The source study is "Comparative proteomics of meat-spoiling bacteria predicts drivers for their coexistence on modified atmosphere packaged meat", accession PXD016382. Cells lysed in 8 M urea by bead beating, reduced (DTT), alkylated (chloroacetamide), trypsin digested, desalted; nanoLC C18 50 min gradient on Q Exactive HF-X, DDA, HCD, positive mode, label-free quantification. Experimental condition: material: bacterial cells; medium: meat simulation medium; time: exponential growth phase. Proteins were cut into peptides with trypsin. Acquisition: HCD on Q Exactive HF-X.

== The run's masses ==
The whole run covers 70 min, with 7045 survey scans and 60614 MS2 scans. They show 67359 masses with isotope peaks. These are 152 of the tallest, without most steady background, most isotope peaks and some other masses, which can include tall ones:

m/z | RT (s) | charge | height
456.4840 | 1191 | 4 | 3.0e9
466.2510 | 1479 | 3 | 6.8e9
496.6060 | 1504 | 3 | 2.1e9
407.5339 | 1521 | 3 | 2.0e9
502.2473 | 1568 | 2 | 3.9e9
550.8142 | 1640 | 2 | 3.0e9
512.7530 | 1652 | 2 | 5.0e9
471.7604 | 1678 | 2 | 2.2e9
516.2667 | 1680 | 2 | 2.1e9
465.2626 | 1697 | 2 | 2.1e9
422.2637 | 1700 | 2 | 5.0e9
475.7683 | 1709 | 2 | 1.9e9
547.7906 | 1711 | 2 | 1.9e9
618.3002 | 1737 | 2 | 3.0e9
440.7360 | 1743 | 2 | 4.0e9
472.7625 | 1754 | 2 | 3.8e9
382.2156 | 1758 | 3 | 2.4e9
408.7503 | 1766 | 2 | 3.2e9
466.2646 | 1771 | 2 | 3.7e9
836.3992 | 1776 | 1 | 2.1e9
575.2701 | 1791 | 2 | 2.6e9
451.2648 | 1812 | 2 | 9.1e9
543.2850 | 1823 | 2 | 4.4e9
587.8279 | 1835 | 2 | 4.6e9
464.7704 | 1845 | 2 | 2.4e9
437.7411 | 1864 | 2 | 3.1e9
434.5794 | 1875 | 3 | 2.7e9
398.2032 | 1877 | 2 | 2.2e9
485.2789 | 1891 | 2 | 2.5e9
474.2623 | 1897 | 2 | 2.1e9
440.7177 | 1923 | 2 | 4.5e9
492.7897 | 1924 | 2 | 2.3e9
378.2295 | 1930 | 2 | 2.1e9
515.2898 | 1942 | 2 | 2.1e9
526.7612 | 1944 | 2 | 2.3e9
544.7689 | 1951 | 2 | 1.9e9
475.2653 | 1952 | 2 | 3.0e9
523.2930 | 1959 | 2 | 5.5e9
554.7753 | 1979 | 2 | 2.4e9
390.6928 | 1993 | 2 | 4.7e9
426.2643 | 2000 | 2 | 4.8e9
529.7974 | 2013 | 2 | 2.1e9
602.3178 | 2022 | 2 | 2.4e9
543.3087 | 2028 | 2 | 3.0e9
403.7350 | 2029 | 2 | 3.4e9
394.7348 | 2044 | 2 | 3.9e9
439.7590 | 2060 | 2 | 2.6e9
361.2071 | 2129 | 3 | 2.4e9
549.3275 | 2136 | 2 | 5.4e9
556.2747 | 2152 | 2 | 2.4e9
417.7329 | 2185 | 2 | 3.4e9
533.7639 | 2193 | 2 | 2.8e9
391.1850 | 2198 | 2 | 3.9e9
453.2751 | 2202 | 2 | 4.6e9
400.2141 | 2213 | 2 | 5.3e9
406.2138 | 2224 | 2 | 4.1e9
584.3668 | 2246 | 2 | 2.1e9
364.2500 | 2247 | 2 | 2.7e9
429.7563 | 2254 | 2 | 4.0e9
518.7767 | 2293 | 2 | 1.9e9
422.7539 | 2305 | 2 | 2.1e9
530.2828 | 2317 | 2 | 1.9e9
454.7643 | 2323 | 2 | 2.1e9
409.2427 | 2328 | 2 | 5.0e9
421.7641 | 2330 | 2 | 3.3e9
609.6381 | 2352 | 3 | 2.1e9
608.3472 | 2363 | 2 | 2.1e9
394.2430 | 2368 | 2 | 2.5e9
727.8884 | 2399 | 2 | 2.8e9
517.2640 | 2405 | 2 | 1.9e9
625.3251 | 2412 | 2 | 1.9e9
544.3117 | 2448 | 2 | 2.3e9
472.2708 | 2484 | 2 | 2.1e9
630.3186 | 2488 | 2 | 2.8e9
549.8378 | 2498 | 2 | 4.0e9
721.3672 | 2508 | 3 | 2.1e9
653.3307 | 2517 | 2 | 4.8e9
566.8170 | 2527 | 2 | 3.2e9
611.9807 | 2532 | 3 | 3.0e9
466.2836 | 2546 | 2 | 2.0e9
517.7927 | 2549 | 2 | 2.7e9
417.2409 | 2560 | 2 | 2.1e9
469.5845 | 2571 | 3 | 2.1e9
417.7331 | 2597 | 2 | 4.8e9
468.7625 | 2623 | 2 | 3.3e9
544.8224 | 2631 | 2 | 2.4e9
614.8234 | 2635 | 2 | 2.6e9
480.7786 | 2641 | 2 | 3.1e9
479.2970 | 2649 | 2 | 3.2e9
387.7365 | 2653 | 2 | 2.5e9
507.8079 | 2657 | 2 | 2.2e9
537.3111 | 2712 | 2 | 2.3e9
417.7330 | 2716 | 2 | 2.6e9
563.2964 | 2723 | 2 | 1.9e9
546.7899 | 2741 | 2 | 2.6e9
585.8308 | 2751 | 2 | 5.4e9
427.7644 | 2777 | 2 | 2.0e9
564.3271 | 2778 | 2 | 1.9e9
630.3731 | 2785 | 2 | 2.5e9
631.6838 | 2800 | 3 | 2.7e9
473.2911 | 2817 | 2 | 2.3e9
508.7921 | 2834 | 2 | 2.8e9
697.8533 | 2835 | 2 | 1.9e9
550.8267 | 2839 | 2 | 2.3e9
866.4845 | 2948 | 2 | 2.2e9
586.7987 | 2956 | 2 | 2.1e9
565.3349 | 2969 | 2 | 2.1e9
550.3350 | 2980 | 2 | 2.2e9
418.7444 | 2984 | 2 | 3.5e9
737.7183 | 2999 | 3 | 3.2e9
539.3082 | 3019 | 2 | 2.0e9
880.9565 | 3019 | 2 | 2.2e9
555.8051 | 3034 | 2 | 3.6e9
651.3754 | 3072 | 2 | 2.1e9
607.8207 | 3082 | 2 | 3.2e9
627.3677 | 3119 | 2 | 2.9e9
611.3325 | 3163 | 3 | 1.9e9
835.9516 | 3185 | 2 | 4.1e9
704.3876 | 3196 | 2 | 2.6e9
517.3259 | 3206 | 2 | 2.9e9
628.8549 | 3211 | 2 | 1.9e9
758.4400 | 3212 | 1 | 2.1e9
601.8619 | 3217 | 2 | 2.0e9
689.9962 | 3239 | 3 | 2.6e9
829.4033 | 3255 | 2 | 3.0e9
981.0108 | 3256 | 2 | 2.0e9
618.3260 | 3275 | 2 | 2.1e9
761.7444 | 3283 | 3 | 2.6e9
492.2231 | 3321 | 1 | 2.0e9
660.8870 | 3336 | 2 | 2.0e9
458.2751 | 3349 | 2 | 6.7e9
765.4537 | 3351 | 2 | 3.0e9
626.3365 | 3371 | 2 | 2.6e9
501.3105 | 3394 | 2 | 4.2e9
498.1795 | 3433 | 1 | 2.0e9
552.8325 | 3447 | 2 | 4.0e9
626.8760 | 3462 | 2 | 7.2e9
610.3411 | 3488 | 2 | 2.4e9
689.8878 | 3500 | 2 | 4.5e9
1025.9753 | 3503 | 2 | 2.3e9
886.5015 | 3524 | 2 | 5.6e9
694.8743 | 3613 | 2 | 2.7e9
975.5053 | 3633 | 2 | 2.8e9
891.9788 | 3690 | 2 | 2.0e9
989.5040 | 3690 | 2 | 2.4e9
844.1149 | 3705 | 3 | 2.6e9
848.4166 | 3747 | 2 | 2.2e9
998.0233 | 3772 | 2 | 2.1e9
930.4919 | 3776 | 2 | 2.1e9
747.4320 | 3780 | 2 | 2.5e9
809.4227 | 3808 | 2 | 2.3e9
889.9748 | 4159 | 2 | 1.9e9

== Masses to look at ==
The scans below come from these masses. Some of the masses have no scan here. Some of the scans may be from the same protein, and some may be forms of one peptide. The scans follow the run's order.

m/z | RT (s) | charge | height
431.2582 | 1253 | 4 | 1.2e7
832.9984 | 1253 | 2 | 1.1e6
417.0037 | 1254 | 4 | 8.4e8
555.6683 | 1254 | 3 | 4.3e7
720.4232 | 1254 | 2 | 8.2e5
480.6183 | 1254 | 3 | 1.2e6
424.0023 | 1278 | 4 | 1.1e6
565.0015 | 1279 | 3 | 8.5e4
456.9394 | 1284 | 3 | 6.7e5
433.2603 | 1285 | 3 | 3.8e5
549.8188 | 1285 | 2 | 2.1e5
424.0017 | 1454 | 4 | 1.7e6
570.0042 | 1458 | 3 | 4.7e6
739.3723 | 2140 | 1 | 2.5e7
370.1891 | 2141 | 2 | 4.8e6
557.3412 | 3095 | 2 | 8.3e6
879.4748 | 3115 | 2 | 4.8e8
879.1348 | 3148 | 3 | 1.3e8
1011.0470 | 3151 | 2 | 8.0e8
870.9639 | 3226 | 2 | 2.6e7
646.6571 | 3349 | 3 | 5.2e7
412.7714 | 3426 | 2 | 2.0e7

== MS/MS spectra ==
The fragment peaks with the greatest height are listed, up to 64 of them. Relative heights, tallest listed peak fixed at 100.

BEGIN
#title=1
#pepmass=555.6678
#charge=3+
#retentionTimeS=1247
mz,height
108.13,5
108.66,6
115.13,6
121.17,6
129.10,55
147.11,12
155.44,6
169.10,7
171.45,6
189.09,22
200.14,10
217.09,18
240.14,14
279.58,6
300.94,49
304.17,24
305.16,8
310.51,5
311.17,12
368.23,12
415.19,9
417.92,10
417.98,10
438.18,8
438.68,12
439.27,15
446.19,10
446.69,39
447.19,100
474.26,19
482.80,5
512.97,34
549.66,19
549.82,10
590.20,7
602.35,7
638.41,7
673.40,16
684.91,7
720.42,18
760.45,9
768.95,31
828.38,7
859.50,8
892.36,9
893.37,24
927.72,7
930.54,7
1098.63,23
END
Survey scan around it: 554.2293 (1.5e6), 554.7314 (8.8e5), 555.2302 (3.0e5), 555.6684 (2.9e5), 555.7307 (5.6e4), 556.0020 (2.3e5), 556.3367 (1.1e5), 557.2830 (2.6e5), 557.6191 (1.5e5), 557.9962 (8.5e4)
Sequences that fit:
1) KPAAAKPAASVAKPTEK (very strong, 99%)
Peak annotations:
  147.11 y1
  474.26 y4
  602.35 y5
  673.40 y6
  859.50 y8
  930.54 y9
  1098.63 y11
  549.82 y11++
  684.91 y14++
  720.42 y15++
  768.95 y16++
  512.97 y16+++
  368.23 b4
  439.27 b5
  129.10 y1-H2O
  760.45 y16-NH3++
  549.66 p-H2O+++
  240.14 internal PAA
  311.17 internal PAAA

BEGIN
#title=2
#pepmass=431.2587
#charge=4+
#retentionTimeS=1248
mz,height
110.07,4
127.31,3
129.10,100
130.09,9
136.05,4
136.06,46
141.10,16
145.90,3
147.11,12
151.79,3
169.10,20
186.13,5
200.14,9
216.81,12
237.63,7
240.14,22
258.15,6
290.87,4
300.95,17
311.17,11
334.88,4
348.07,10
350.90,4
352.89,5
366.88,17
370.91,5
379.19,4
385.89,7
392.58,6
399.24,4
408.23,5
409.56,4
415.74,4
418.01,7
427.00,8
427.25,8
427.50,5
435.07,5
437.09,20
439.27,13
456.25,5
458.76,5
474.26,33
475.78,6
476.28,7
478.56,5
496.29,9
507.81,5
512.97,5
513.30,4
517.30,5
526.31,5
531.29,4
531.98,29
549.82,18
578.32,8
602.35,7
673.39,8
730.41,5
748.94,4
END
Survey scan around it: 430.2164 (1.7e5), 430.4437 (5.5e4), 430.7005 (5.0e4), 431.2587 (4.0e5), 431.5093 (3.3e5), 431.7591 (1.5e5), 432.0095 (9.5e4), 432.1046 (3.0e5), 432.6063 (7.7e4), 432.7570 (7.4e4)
Sequences that fit:
1) K[Carbamidomethyl]PAAAKPAASVAKPTEK (very weak, 30%)
2) [Carbamidomethyl]-KPAAAKPAASVAKPTEK (very weak, 25%)
3) KPAAAK[Carbamidomethyl]PAASVAKPTEK (very weak, 15%)
Localization is not certain.
Peak annotations for the leading candidate:
  147.11 y1
  474.26 y4
  237.63 y4++
  602.35 y5
  673.39 y6
  549.82 y11++
  366.88 y11+++
  512.97 y16+++
  496.29 b5
  475.78 b10++
  129.10 y1-H2O
  130.09 y1-NH3
  258.15 y2-H2O
  456.25 y4-H2O
  169.10 b3-NH3++
  408.23 b4-NH3
  240.14 b5-NH3++
  427.00 p-NH3++++
  311.17 internal PAAA
  439.27 internal PAAAK
  427.25 p-NH3++++ 13C
  427.50 p-NH3++++ 13C2
  476.28 b10++ 13C

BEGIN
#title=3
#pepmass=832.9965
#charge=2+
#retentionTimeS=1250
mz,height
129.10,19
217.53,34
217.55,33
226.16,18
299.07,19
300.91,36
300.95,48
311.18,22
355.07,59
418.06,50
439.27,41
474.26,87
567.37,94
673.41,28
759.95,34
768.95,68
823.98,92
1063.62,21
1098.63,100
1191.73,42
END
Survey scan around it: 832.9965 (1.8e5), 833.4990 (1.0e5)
The same neutral mass as scan 1, at another charge and at about the same time. The peaks in common include scan 1's b5, y4, y6, y11 and y16++.
Sequences that fit:
1) KPAAAKPAASVAKPTEK (strong, 90%)
Peak annotations:
  474.26 y4
  673.41 y6
  1098.63 y11
  768.95 y16++
  226.16 b2
  439.27 b5
  567.37 b6
  1063.62 b12
  1191.73 b13
  759.95 b16++
  129.10 y1-H2O
  823.98 p-H2O++
  311.18 internal PAAA

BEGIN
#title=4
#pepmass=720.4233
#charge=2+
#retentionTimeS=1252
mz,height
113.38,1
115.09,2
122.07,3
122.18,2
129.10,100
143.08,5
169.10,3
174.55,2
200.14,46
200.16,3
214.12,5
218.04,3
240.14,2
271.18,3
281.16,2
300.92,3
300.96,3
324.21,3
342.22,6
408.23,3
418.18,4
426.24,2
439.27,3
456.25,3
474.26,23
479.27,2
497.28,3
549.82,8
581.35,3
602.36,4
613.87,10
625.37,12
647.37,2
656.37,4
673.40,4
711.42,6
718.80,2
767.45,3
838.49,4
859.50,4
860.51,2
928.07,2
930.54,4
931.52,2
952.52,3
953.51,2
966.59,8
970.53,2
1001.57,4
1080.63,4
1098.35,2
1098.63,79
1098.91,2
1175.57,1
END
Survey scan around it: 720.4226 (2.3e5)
Relative to scan 3, the neutral mass is about 225.15 Da lighter. The two peak together, so the shorter may have broken off the longer in the ion source. Recurring here: scan 3's y4, y6 and y11. Moved by the same mass, divided by the ion's charge: scan 3's b5 to 214.12 (b3 here), b6 to 342.22 (b4 here), b12 to 838.49 (b10 here), b13 to 966.59 (b11 here), b16++ to 647.37 (b14++ here).
Sequences that fit:
1) AAAKPAASVAKPTEK (very strong, 99%)
Peak annotations:
  474.26 y4
  602.36 y5
  673.40 y6
  859.50 y8
  930.54 y9
  1001.57 y10
  1098.63 y11
  549.82 y11++
  613.87 y12++
  143.08 b2
  214.12 b3
  342.22 b4
  439.27 b5
  581.35 b7
  767.45 b9
  838.49 b10
  966.59 b11
  647.37 b14++
  129.10 y1-H2O
  456.25 y4-H2O
  656.37 y6-NH3
  1080.63 y11-H2O
  324.21 b4-H2O
  115.09 a2
  711.42 p-H2O++
  169.10 internal PA
  200.14 internal AK
  240.14 internal PAA
  271.18 internal AAK
  426.24 internal PAASV
  497.28 internal PAASVA

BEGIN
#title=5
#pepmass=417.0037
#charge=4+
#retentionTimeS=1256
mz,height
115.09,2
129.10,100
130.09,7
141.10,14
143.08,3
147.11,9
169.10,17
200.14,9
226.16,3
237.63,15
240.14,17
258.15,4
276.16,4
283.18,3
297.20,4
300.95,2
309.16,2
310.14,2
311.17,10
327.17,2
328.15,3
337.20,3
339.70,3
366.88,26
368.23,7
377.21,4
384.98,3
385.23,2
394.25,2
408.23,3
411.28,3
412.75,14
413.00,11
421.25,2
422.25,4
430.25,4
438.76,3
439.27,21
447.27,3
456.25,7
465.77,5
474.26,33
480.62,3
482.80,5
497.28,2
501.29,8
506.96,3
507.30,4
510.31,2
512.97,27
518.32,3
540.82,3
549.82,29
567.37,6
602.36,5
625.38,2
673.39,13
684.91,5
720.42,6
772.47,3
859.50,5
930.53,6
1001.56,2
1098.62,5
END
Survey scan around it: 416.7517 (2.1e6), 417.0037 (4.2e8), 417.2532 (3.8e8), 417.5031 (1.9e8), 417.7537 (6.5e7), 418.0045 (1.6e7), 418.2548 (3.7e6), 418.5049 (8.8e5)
The same neutral mass as scan 1, in a different charge state and at about the same time. Shared peaks include that scan's y6, y8, y9, y11, y11++, y14++, y15++ and y16+++.
Sequences that fit:
1) KPAAAKPAASVAKPTEK (very strong, 99%)
Peak annotations:
  147.11 y1
  276.16 y2
  377.21 y3
  474.26 y4
  237.63 y4++
  602.36 y5
  673.39 y6
  772.47 y7
  859.50 y8
  430.25 y8++
  930.53 y9
  465.77 y9++
  501.29 y10++
  1098.62 y11
  549.82 y11++
  366.88 y11+++
  684.91 y14++
  720.42 y15++
  480.62 y15+++
  512.97 y16+++
  384.98 y16++++
  226.16 b2
  297.20 b3
  368.23 b4
  439.27 b5
  567.37 b6
  447.27 b10++
  506.96 b16+++
  129.10 y1-H2O
  130.09 y1-NH3
  258.15 y2-H2O
  456.25 y4-H2O
  540.82 y11-H2O++
  422.25 b5-NH3
  438.76 b10-NH3++
  411.28 a5
  412.75 p-NH3++++
  115.09 internal AA-CO
  141.10 internal PA-CO
  143.08 internal AA
  169.10 internal PA
  200.14 internal AK
  240.14 internal PAA
  310.14 internal PTE-H2O
  311.17 internal PAAA
  327.17 internal PAAS
  328.15 internal PTE
  497.28 internal PAASVA
  385.23 y16++++ 13C
  413.00 p-NH3++++ 13C
  507.30 b16+++ 13C

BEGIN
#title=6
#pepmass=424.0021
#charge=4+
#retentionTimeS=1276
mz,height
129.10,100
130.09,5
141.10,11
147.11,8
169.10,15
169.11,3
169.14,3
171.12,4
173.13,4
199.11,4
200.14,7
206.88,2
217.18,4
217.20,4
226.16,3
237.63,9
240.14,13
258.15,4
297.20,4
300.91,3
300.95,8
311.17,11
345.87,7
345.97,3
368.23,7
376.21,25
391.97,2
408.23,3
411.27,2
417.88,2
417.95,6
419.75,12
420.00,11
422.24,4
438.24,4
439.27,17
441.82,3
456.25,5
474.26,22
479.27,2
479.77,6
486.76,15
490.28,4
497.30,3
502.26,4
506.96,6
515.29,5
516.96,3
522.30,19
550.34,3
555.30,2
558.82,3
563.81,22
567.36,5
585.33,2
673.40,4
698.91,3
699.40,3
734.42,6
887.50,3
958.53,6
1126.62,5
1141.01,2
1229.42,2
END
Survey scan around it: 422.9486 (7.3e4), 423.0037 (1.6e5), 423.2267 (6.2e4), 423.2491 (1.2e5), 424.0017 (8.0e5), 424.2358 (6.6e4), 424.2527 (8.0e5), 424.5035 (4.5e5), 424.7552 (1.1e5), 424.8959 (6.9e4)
Relative to scan 5, this peptide measures about 27.99 Da heavier. Shared peaks include scan 5's b3, b4, b5, b6, y1, y4, y4++ and y6. Moved by the same mass, divided by the ion's charge: scan 5's y8 to 887.50, y9 to 958.53, y9++ to 479.77, y10++ to 515.29, y11 to 1126.62.
Sequences that fit:
1) KPAAAKPAAS[Formyl]VAKPTEK (strong, 85%)
Peak annotations:
  147.11 y1
  474.26 y4
  237.63 y4++
  673.40 y6
  887.50 y8
  958.53 y9
  479.77 y9++
  515.29 y10++
  1126.62 y11
  563.81 y11++
  376.21 y11+++
  698.91 y14++
  734.42 y15++
  522.30 y16+++
  226.16 b2
  297.20 b3
  368.23 b4
  439.27 b5
  567.36 b6
  129.10 y1-H2O
  130.09 y1-NH3
  258.15 y2-H2O
  456.25 y4-H2O
  585.33 y5-NH3
  555.30 y11-NH3++
  422.24 b5-NH3
  550.34 b6-NH3
  419.75 p-NH3++++
  141.10 internal PA-CO
  169.10 internal PA
  171.12 internal VA
  199.11 internal PT
  200.14 internal AK
  240.14 internal PAA
  311.17 internal PAAA
  420.00 p-NH3++++ 13C

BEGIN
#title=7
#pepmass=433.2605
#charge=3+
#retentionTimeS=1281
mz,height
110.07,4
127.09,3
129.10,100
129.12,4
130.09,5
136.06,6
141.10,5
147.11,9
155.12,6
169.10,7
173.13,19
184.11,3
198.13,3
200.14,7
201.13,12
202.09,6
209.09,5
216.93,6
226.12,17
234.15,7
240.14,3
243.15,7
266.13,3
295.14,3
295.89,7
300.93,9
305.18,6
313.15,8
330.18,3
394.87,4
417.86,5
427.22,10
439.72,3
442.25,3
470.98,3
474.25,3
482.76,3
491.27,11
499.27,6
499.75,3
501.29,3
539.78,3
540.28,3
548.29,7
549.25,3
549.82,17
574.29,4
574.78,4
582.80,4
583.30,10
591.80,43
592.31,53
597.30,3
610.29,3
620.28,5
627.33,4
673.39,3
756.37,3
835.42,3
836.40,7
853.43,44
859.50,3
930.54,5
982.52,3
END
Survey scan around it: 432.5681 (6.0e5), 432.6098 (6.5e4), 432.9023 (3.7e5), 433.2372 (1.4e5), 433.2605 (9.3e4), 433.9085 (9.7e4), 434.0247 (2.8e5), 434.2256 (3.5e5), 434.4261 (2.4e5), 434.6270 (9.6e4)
Compared with scan 4, this peptide measures about 142.07 Da lighter. The peaks in common include scan 4's y4, y6, y8, y9 and y11++. Shifted by that mass: that scan's b4 to 200.14 (b2 here).
Sequences that fit:
1) AKPAASVAKPTEK (strong, 90%)
Peak annotations:
  147.11 y1
  474.25 y4
  673.39 y6
  859.50 y8
  930.54 y9
  501.29 y10++
  549.82 y11++
  200.14 b2
  129.10 y1-H2O
  130.09 y1-NH3

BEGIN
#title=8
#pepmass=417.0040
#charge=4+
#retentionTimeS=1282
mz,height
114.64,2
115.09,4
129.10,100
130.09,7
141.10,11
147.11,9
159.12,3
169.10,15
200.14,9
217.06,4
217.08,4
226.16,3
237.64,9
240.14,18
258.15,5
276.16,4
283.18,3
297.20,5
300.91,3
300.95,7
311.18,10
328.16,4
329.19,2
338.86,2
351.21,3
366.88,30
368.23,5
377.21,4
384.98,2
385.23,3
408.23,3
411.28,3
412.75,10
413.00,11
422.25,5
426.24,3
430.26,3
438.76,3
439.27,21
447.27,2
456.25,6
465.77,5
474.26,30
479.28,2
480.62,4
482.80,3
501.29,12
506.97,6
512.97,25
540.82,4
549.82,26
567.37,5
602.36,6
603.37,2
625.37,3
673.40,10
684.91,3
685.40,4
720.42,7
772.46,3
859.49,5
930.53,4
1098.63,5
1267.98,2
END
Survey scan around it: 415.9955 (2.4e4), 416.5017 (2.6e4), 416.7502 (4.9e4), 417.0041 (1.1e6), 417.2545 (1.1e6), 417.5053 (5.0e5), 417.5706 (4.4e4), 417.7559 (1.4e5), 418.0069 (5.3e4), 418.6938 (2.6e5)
The same precursor as scan 5 and at about the same time. The peaks in common include that scan's y11, y11++, y11+++, y14++, y15++, y15+++, y16+++ and y16++++.
Sequences that fit:
1) KPAAAKPAASVAKPTEK (very strong, 99%)
Peak annotations:
  147.11 y1
  276.16 y2
  377.21 y3
  474.26 y4
  237.64 y4++
  602.36 y5
  673.40 y6
  772.46 y7
  859.49 y8
  430.26 y8++
  930.53 y9
  465.77 y9++
  501.29 y10++
  1098.63 y11
  549.82 y11++
  366.88 y11+++
  684.91 y14++
  720.42 y15++
  480.62 y15+++
  512.97 y16+++
  384.98 y16++++
  226.16 b2
  297.20 b3
  368.23 b4
  439.27 b5
  567.37 b6
  447.27 b10++
  506.97 b16+++
  129.10 y1-H2O
  130.09 y1-NH3
  258.15 y2-H2O
  456.25 y4-H2O
  540.82 y11-H2O++
  351.21 b4-NH3
  422.25 b5-NH3
  438.76 b10-NH3++
  411.28 a5
  412.75 p-NH3++++
  141.10 internal PA-CO
  169.10 internal PA
  200.14 internal AK
  240.14 internal PAA
  311.18 internal PAAA
  328.16 internal PTE
  413.00 p-NH3++++ 13C

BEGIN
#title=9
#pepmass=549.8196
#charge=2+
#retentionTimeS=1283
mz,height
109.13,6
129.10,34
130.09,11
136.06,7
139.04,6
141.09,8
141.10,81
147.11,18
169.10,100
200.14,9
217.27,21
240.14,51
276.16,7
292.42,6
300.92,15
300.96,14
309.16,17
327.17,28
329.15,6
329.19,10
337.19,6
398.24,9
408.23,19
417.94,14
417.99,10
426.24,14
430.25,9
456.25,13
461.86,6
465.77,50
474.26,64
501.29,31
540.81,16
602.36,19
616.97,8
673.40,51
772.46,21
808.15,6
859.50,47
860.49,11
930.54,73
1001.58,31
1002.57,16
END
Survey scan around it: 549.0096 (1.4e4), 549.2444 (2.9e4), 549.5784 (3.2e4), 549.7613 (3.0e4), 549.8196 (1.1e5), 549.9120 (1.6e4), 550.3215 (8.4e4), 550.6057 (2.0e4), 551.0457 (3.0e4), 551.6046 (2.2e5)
Compared with scan 7, this peptide measures about 199.14 Da lighter. Shared peaks include scan 7's y1, y4, y6, y8, y9 and y10++.
Sequences that fit:
1) PAASVAKPTEK (very strong, 99%)
Peak annotations:
  147.11 y1
  276.16 y2
  474.26 y4
  602.36 y5
  673.40 y6
  859.50 y8
  430.25 y8++
  930.54 y9
  465.77 y9++
  1001.58 y10
  501.29 y10++
  169.10 b2
  240.14 b3
  327.17 b4
  426.24 b5
  129.10 y1-H2O
  130.09 y1-NH3
  456.25 y4-H2O
  309.16 b4-H2O
  408.23 b5-H2O
  141.10 a2
  398.24 a5
  540.81 p-H2O++
  200.14 internal AK
  329.19 internal AASV

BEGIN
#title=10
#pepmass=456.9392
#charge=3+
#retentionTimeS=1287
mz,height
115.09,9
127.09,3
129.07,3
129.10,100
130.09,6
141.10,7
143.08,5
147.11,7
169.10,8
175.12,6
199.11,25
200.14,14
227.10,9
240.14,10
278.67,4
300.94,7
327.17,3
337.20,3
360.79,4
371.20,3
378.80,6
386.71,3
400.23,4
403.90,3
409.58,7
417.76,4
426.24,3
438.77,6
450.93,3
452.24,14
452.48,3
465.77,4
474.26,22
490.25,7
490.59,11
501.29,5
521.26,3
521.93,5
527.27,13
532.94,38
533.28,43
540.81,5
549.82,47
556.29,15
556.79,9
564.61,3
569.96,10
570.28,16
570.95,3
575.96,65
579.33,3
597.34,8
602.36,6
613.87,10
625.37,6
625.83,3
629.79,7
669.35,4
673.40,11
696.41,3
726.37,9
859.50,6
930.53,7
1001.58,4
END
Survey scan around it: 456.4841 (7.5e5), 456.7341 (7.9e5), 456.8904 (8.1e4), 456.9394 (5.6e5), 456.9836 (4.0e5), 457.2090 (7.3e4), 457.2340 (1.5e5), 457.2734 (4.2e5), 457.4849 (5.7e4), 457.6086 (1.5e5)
Against scan 7, the neutral mass is about 71.04 Da heavier. The two peak together, so the shorter may have broken off the longer in the ion source. The peaks in common include scan 7's y1, y4, y6, y8, y9, y10++ and y11++.
Sequences that fit:
1) AAKPAASVAKPTEK (very strong, 99%)
Peak annotations:
  147.11 y1
  474.26 y4
  602.36 y5
  673.40 y6
  337.20 y6++
  859.50 y8
  930.53 y9
  465.77 y9++
  1001.58 y10
  501.29 y10++
  549.82 y11++
  613.87 y12++
  409.58 y12+++
  143.08 b2
  597.34 b7
  696.41 b8
  129.10 y1-H2O
  130.09 y1-NH3
  540.81 y11-H2O++
  127.09 b3-H2O++
  579.33 b7-H2O
  115.09 a2
  450.93 p-H2O+++
  240.14 internal PAA
  327.17 internal PAAS
  426.24 internal PAASV

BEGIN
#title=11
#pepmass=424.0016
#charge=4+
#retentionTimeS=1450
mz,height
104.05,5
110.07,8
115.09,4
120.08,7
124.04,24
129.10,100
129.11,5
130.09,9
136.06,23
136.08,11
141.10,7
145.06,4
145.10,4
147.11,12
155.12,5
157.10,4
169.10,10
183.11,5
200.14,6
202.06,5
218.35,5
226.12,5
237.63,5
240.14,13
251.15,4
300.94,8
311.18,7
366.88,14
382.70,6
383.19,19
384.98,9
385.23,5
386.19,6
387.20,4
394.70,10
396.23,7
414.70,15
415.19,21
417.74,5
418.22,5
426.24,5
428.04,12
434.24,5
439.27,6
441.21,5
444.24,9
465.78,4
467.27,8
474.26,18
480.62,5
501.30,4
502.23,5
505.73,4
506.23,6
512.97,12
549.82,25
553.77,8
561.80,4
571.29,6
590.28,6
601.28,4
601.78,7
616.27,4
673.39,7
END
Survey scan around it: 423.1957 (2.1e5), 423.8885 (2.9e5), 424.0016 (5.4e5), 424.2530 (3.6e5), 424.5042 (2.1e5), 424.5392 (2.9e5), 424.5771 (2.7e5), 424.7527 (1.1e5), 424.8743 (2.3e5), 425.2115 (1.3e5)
Sequences that fit:
1) [Formyl]-KPAAAKPAASVAKPTEK (weak, 45%)
2) K[Formyl]PAAAKPAASVAKPTEK (very weak, 30%)
Localization is not certain.
Peak annotations for the leading candidate:
  147.11 y1
  474.26 y4
  237.63 y4++
  673.39 y6
  465.78 y9++
  549.82 y11++
  366.88 y11+++
  480.62 y15+++
  512.97 y16+++
  384.98 y16++++
  157.10 b1
  396.23 b4
  467.27 b5
  130.09 y1-NH3
  129.10 a1
  439.27 a5
  240.14 internal PAA
  311.18 internal PAAA
  426.24 internal PAASV
  385.23 y16++++ 13C

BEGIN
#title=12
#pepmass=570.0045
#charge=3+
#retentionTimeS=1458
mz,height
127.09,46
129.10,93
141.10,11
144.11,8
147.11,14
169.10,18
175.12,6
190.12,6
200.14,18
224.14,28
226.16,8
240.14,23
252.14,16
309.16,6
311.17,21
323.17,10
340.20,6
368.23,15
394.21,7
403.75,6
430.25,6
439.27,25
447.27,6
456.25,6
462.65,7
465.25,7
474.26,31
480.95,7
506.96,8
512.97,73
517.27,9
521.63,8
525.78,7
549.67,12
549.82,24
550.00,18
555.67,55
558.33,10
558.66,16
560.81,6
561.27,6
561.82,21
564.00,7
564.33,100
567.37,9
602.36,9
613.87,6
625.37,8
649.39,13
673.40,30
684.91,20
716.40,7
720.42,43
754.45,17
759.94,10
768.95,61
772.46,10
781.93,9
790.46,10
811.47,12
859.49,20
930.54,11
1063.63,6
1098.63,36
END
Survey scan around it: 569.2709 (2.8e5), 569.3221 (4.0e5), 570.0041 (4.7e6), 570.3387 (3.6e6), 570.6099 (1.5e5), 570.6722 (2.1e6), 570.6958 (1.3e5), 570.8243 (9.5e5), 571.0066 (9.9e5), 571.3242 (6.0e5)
Relative to scan 8, the neutral mass is about 43.00 Da heavier. The peaks in common include that scan's y8, y8++, y9, y11, y11++, y14++, y15++ and y16+++. Shifted by that mass: scan 8's b3 to 340.20.
Sequences that fit:
1) [Carbamyl]-KPAAAKPAASVAKPTEK (moderate, 75%)
2) K[Carbamyl]PAAAKPAASVAKPTEK (very weak, 10%)
Localization is not certain.
Peak annotations for the leading candidate:
  147.11 y1
  474.26 y4
  602.36 y5
  673.40 y6
  772.46 y7
  859.49 y8
  430.25 y8++
  930.54 y9
  1098.63 y11
  549.82 y11++
  613.87 y12++
  649.39 y13++
  684.91 y14++
  720.42 y15++
  768.95 y16++
  512.97 y16+++
  340.20 b3
  129.10 y1-H2O
  456.25 y4-H2O
  754.45 y7-H2O
  759.94 y16-H2O++
  252.14 b2-NH3
  323.17 b3-NH3
  394.21 b4-NH3
  144.11 a1
  564.00 p-H2O+++
  564.33 p-NH3+++
  141.10 internal PA-CO
  169.10 internal PA
  200.14 internal AK
  226.16 internal KP
  240.14 internal PAA
  311.17 internal PAAA
  368.23 internal AAKP
  439.27 internal PAAAK

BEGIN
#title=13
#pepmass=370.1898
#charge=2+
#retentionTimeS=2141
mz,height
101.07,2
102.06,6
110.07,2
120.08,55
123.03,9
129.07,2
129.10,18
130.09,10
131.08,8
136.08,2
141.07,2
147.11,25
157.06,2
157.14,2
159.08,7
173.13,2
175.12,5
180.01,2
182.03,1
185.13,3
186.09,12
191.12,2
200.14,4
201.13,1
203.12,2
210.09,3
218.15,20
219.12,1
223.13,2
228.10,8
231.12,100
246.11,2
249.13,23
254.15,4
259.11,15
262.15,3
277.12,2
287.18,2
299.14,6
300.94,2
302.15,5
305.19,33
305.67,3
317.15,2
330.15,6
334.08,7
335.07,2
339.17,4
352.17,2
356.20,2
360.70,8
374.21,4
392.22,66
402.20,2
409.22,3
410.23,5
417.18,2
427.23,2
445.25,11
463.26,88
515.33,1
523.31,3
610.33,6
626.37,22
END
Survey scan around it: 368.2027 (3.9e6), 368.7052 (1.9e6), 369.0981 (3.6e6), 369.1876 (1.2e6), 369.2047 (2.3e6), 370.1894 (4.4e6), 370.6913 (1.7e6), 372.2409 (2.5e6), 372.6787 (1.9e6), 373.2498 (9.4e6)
Sequences that fit:
1) EFASSAK (very strong, 99%)
Peak annotations:
  147.11 y1
  218.15 y2
  305.19 y3
  392.22 y4
  463.26 y5
  610.33 y6
  305.67 y6++
  277.12 b2
  129.10 y1-H2O
  130.09 y1-NH3
  200.14 y2-H2O
  201.13 y2-NH3
  287.18 y3-H2O
  374.21 y4-H2O
  445.25 y5-H2O
  223.13 y5-H2O++
  259.11 b2-H2O
  330.15 b3-H2O
  417.18 b4-H2O
  102.06 a1
  249.13 a2
  131.08 internal AS-CO
  141.07 internal AS-H2O
  159.08 internal AS
  191.12 internal FA-CO
  219.12 internal FA
  228.10 internal ASS-H2O
  246.11 internal ASS
  317.15 internal ASSA
  120.08 imm. F

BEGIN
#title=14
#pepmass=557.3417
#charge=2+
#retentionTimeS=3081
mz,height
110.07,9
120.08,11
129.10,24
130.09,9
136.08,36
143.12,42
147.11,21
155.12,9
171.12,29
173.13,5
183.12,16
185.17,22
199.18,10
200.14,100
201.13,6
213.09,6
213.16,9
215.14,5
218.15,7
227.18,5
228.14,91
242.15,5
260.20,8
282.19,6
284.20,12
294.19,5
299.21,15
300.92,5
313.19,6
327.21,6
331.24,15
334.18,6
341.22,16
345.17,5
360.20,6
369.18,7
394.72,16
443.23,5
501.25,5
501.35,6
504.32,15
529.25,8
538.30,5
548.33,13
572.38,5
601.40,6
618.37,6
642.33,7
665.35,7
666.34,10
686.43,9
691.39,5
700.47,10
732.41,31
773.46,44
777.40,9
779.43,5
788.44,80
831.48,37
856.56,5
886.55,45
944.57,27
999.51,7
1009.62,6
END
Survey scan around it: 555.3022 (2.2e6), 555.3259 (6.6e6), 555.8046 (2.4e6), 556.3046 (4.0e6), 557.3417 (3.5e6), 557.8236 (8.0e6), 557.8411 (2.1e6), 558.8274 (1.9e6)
Sequences that fit:
1) NLLSNAGILAK (very strong, 99%)
Peak annotations:
  147.11 y1
  218.15 y2
  331.24 y3
  501.35 y5
  572.38 y6
  686.43 y7
  773.46 y8
  886.55 y9
  228.14 b2
  341.22 b3
  129.10 y1-H2O
  130.09 y1-NH3
  201.13 y2-NH3
  200.14 a2
  548.33 p-H2O++
  242.15 internal AGI
  284.20 internal GIL

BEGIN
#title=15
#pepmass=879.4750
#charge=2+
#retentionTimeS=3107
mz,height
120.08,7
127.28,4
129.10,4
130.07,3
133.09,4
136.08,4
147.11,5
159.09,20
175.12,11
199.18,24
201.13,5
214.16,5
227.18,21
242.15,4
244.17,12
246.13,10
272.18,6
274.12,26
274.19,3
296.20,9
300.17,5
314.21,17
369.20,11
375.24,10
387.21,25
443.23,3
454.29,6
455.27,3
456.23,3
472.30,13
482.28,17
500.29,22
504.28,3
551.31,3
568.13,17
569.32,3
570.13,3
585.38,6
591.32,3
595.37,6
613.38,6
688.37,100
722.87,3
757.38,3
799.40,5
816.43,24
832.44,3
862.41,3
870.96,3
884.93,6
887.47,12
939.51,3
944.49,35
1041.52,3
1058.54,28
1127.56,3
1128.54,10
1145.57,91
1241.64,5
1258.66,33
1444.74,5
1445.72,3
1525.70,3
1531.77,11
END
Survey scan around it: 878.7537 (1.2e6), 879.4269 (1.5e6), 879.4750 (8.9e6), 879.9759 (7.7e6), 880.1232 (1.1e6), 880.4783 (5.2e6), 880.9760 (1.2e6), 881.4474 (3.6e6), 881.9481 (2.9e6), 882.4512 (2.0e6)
Sequences that fit:
1) ILSWLSNGAQPSETVR (very strong, 99%)
Peak annotations:
  175.12 y1
  274.19 y2
  375.24 y3
  504.28 y4
  591.32 y5
  688.37 y6
  816.43 y7
  887.47 y8
  944.49 y9
  1058.54 y10
  1145.57 y11
  1258.66 y12
  1444.74 y13
  722.87 y13++
  1531.77 y14
  227.18 b2
  314.21 b3
  500.29 b4
  613.38 b5
  799.40 y7-NH3
  1041.52 y10-NH3
  1127.56 y11-H2O
  1128.54 y11-NH3
  1241.64 y12-NH3
  757.38 y14-H2O++
  296.20 b3-H2O
  482.28 b4-H2O
  595.37 b5-H2O
  199.18 a2
  472.30 a4
  585.38 a5
  870.96 p-NH3++
  201.13 internal LS
  246.13 internal SW-CO
  272.18 internal WL-CO
  274.12 internal SW
  300.17 internal WL
  369.20 internal LSW-H2O
  387.21 internal LSW
  159.09 imm. W

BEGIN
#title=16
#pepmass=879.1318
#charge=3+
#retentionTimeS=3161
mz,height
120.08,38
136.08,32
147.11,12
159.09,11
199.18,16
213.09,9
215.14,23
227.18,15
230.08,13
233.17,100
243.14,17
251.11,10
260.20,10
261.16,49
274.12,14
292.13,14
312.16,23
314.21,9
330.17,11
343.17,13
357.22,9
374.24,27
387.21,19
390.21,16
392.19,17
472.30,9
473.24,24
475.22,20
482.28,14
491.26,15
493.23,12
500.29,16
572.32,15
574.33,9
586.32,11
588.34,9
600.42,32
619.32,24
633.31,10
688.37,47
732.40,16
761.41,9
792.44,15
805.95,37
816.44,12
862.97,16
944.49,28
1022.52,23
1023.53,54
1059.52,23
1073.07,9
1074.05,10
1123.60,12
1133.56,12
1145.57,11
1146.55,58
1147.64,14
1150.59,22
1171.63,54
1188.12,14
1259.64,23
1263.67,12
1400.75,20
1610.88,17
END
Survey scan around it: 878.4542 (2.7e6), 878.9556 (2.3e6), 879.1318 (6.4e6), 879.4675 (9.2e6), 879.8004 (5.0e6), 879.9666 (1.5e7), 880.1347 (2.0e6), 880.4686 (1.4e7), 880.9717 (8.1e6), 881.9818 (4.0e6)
Sequences that fit:
1) FIETVGTYNPITQPAEIKLDEEK (very strong, 99%)
Peak annotations:
  147.11 y1
  633.31 y5
  761.41 y6
  1171.63 y10
  586.32 y10++
  1400.75 y12
  1610.88 y14
  805.95 y14++
  862.97 y15++
  944.49 y16++
  1023.53 y18++
  1073.07 y19++
  1123.60 y20++
  1188.12 y21++
  261.16 b2
  390.21 b3
  491.26 b4
  473.24 b4-H2O
  572.32 b5-H2O
  233.17 a2
  215.14 internal IT
  243.14 internal IE
  312.16 internal ETV-H2O
  330.17 internal ETV
  357.22 internal KLD
  120.08 imm. F
  136.08 imm. Y

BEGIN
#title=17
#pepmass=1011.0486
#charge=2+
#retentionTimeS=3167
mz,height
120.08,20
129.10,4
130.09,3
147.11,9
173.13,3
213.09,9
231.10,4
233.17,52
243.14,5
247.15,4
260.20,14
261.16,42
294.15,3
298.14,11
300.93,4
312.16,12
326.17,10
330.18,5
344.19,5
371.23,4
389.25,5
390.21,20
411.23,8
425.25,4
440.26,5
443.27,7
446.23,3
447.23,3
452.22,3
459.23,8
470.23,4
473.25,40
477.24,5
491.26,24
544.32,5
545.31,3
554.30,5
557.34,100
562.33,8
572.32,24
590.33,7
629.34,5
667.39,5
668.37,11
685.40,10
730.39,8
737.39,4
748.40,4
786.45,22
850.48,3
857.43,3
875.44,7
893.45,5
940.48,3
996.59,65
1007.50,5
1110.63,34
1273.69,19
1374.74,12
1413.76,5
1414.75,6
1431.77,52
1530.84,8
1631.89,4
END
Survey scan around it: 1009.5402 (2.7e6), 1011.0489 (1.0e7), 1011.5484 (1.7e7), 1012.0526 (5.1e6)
Compared with scan 16, the neutral mass is about 614.29 Da lighter. Recurring here: scan 16's b2, b3, b4 and y1. Shifted by that mass: that scan's y10 to 557.34 (y5 here), y12 to 786.45 (y7 here), y14 to 996.59 (y9 here).
Sequences that fit:
1) FIETVGTYNPITQPAEIK (very strong, 99%)
Peak annotations:
  147.11 y1
  260.20 y2
  389.25 y3
  557.34 y5
  685.40 y6
  786.45 y7
  996.59 y9
  1110.63 y10
  1273.69 y11
  1374.74 y12
  1431.77 y13
  1530.84 y14
  1631.89 y15
  261.16 b2
  390.21 b3
  491.26 b4
  590.33 b5
  748.40 b7
  129.10 y1-H2O
  130.09 y1-NH3
  371.23 y3-H2O
  667.39 y6-H2O
  668.37 y6-NH3
  1413.76 y13-H2O
  1414.75 y13-NH3
  473.25 b4-H2O
  572.32 b5-H2O
  629.34 b6-H2O
  730.39 b7-H2O
  893.45 b8-H2O
  1007.50 b9-H2O
  233.17 a2
  562.33 a5
  213.09 internal ET-H2O
  231.10 internal ET
  243.14 internal IE
  298.14 internal PAE
  326.17 internal IET-H2O
  344.19 internal IET
  411.23 internal PAEI
  440.26 internal PITQ
  120.08 imm. F

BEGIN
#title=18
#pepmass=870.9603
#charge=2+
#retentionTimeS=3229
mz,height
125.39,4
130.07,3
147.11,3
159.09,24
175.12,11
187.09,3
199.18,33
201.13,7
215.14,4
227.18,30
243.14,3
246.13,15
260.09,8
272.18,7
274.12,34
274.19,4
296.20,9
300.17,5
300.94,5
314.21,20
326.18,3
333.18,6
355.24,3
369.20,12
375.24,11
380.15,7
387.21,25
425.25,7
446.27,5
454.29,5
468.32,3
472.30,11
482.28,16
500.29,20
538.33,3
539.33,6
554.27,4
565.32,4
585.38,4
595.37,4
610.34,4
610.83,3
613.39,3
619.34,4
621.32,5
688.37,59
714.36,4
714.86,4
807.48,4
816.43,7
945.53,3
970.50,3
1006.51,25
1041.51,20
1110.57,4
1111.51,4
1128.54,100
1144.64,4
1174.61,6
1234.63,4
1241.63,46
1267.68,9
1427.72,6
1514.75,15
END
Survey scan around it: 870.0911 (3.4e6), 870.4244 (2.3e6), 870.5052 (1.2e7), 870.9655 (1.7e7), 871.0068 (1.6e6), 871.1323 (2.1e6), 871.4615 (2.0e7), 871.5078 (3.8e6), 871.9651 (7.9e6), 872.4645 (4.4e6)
Against scan 15, this peptide measures about 17.03 Da lighter. The peaks in common include that scan's b2, b3, b4, y1, y2, y3, y6 and y7. Shifted by that mass, divided by the ion's charge: that scan's y10 to 1041.51, y11 to 1128.54, y12 to 1241.63, y13 to 1427.72, y13++ to 714.36.
Sequences that fit:
1) ILSWLSN[Ammonia-loss]GAQPSETVR (moderate, 70%)
Peak annotations:
  175.12 y1
  274.19 y2
  375.24 y3
  688.37 y6
  816.43 y7
  1041.51 y10
  1128.54 y11
  1241.63 y12
  621.32 y12++
  1427.72 y13
  714.36 y13++
  1514.75 y14
  227.18 b2
  314.21 b3
  500.29 b4
  1111.51 y11-NH3
  296.20 b3-H2O
  482.28 b4-H2O
  595.37 b5-H2O
  199.18 a2
  472.30 a4
  201.13 internal LS
  246.13 internal SW-CO
  272.18 internal WL-CO
  274.12 internal SW
  300.17 internal WL
  369.20 internal LSW-H2O
  387.21 internal LSW
  159.09 imm. W
  714.86 y13++ 13C

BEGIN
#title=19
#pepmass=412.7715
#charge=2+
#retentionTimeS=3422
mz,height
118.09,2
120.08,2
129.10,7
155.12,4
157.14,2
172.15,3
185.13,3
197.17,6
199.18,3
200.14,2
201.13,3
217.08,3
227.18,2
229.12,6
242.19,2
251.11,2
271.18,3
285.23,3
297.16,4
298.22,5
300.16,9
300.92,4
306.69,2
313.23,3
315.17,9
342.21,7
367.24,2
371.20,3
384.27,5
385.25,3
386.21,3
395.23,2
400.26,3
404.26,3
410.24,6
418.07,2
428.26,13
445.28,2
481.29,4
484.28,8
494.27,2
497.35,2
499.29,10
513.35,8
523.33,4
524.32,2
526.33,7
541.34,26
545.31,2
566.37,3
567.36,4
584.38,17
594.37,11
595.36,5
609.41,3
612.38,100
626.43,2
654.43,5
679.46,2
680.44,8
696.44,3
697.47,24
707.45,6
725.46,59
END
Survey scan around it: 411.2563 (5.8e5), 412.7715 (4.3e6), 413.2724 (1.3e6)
Sequences that fit: no peptide assigned

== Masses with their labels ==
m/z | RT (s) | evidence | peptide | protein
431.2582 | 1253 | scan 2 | K[Carbamidomethyl]PAAAKPAASVAKPTEK (only a guess) | rpsP, if the peptide is right
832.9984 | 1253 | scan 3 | KPAAAKPAASVAKPTEK | rpsP
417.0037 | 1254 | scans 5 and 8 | KPAAAKPAASVAKPTEK | rpsP
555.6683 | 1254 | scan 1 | KPAAAKPAASVAKPTEK | rpsP
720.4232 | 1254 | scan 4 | AAAKPAASVAKPTEK | rpsP
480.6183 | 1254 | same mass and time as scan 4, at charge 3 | AAAKPAASVAKPTEK | rpsP
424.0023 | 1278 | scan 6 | KPAAAKPAAS[Formyl]VAKPTEK | rpsP
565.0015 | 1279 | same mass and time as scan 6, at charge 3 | KPAAAKPAAS[Formyl]VAKPTEK | rpsP
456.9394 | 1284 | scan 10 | AAKPAASVAKPTEK | rpsP
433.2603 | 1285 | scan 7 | AKPAASVAKPTEK | rpsP
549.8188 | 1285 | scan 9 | PAASVAKPTEK | rpsP
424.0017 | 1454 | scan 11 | [Formyl]-KPAAAKPAASVAKPTEK (only a guess) | rpsP, if the peptide is right
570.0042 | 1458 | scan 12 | [Carbamyl]-KPAAAKPAASVAKPTEK (site uncertain) | rpsP
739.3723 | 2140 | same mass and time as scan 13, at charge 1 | EFASSAK | rpsP
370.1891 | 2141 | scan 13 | EFASSAK | rpsP
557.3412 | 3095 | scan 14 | NLLSNAGILAK | rpsP
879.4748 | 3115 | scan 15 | ILSWLSNGAQPSETVR | rpsP
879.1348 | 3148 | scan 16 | FIETVGTYNPITQPAEIKLDEEK | rpsP
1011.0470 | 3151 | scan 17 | FIETVGTYNPITQPAEIK | rpsP
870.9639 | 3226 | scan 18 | ILSWLSN[Ammonia-loss]GAQPSETVR (uncertain) | rpsP, if the peptide is right
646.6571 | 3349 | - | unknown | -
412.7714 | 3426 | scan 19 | unknown | -

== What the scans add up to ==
- Scans 1, 3, 4, 5, 6, 7, 8, 9, 10, 12, 13, 14, 15, 16 and 17: 10 peptides of Small ribosomal subunit protein bS16 (rpsP, A0A9Q3XUV9). These scans cover residues 33-82, 91-107 and 123-129 of its 137 residues. Scans 2, 11 and 18 may belong here too.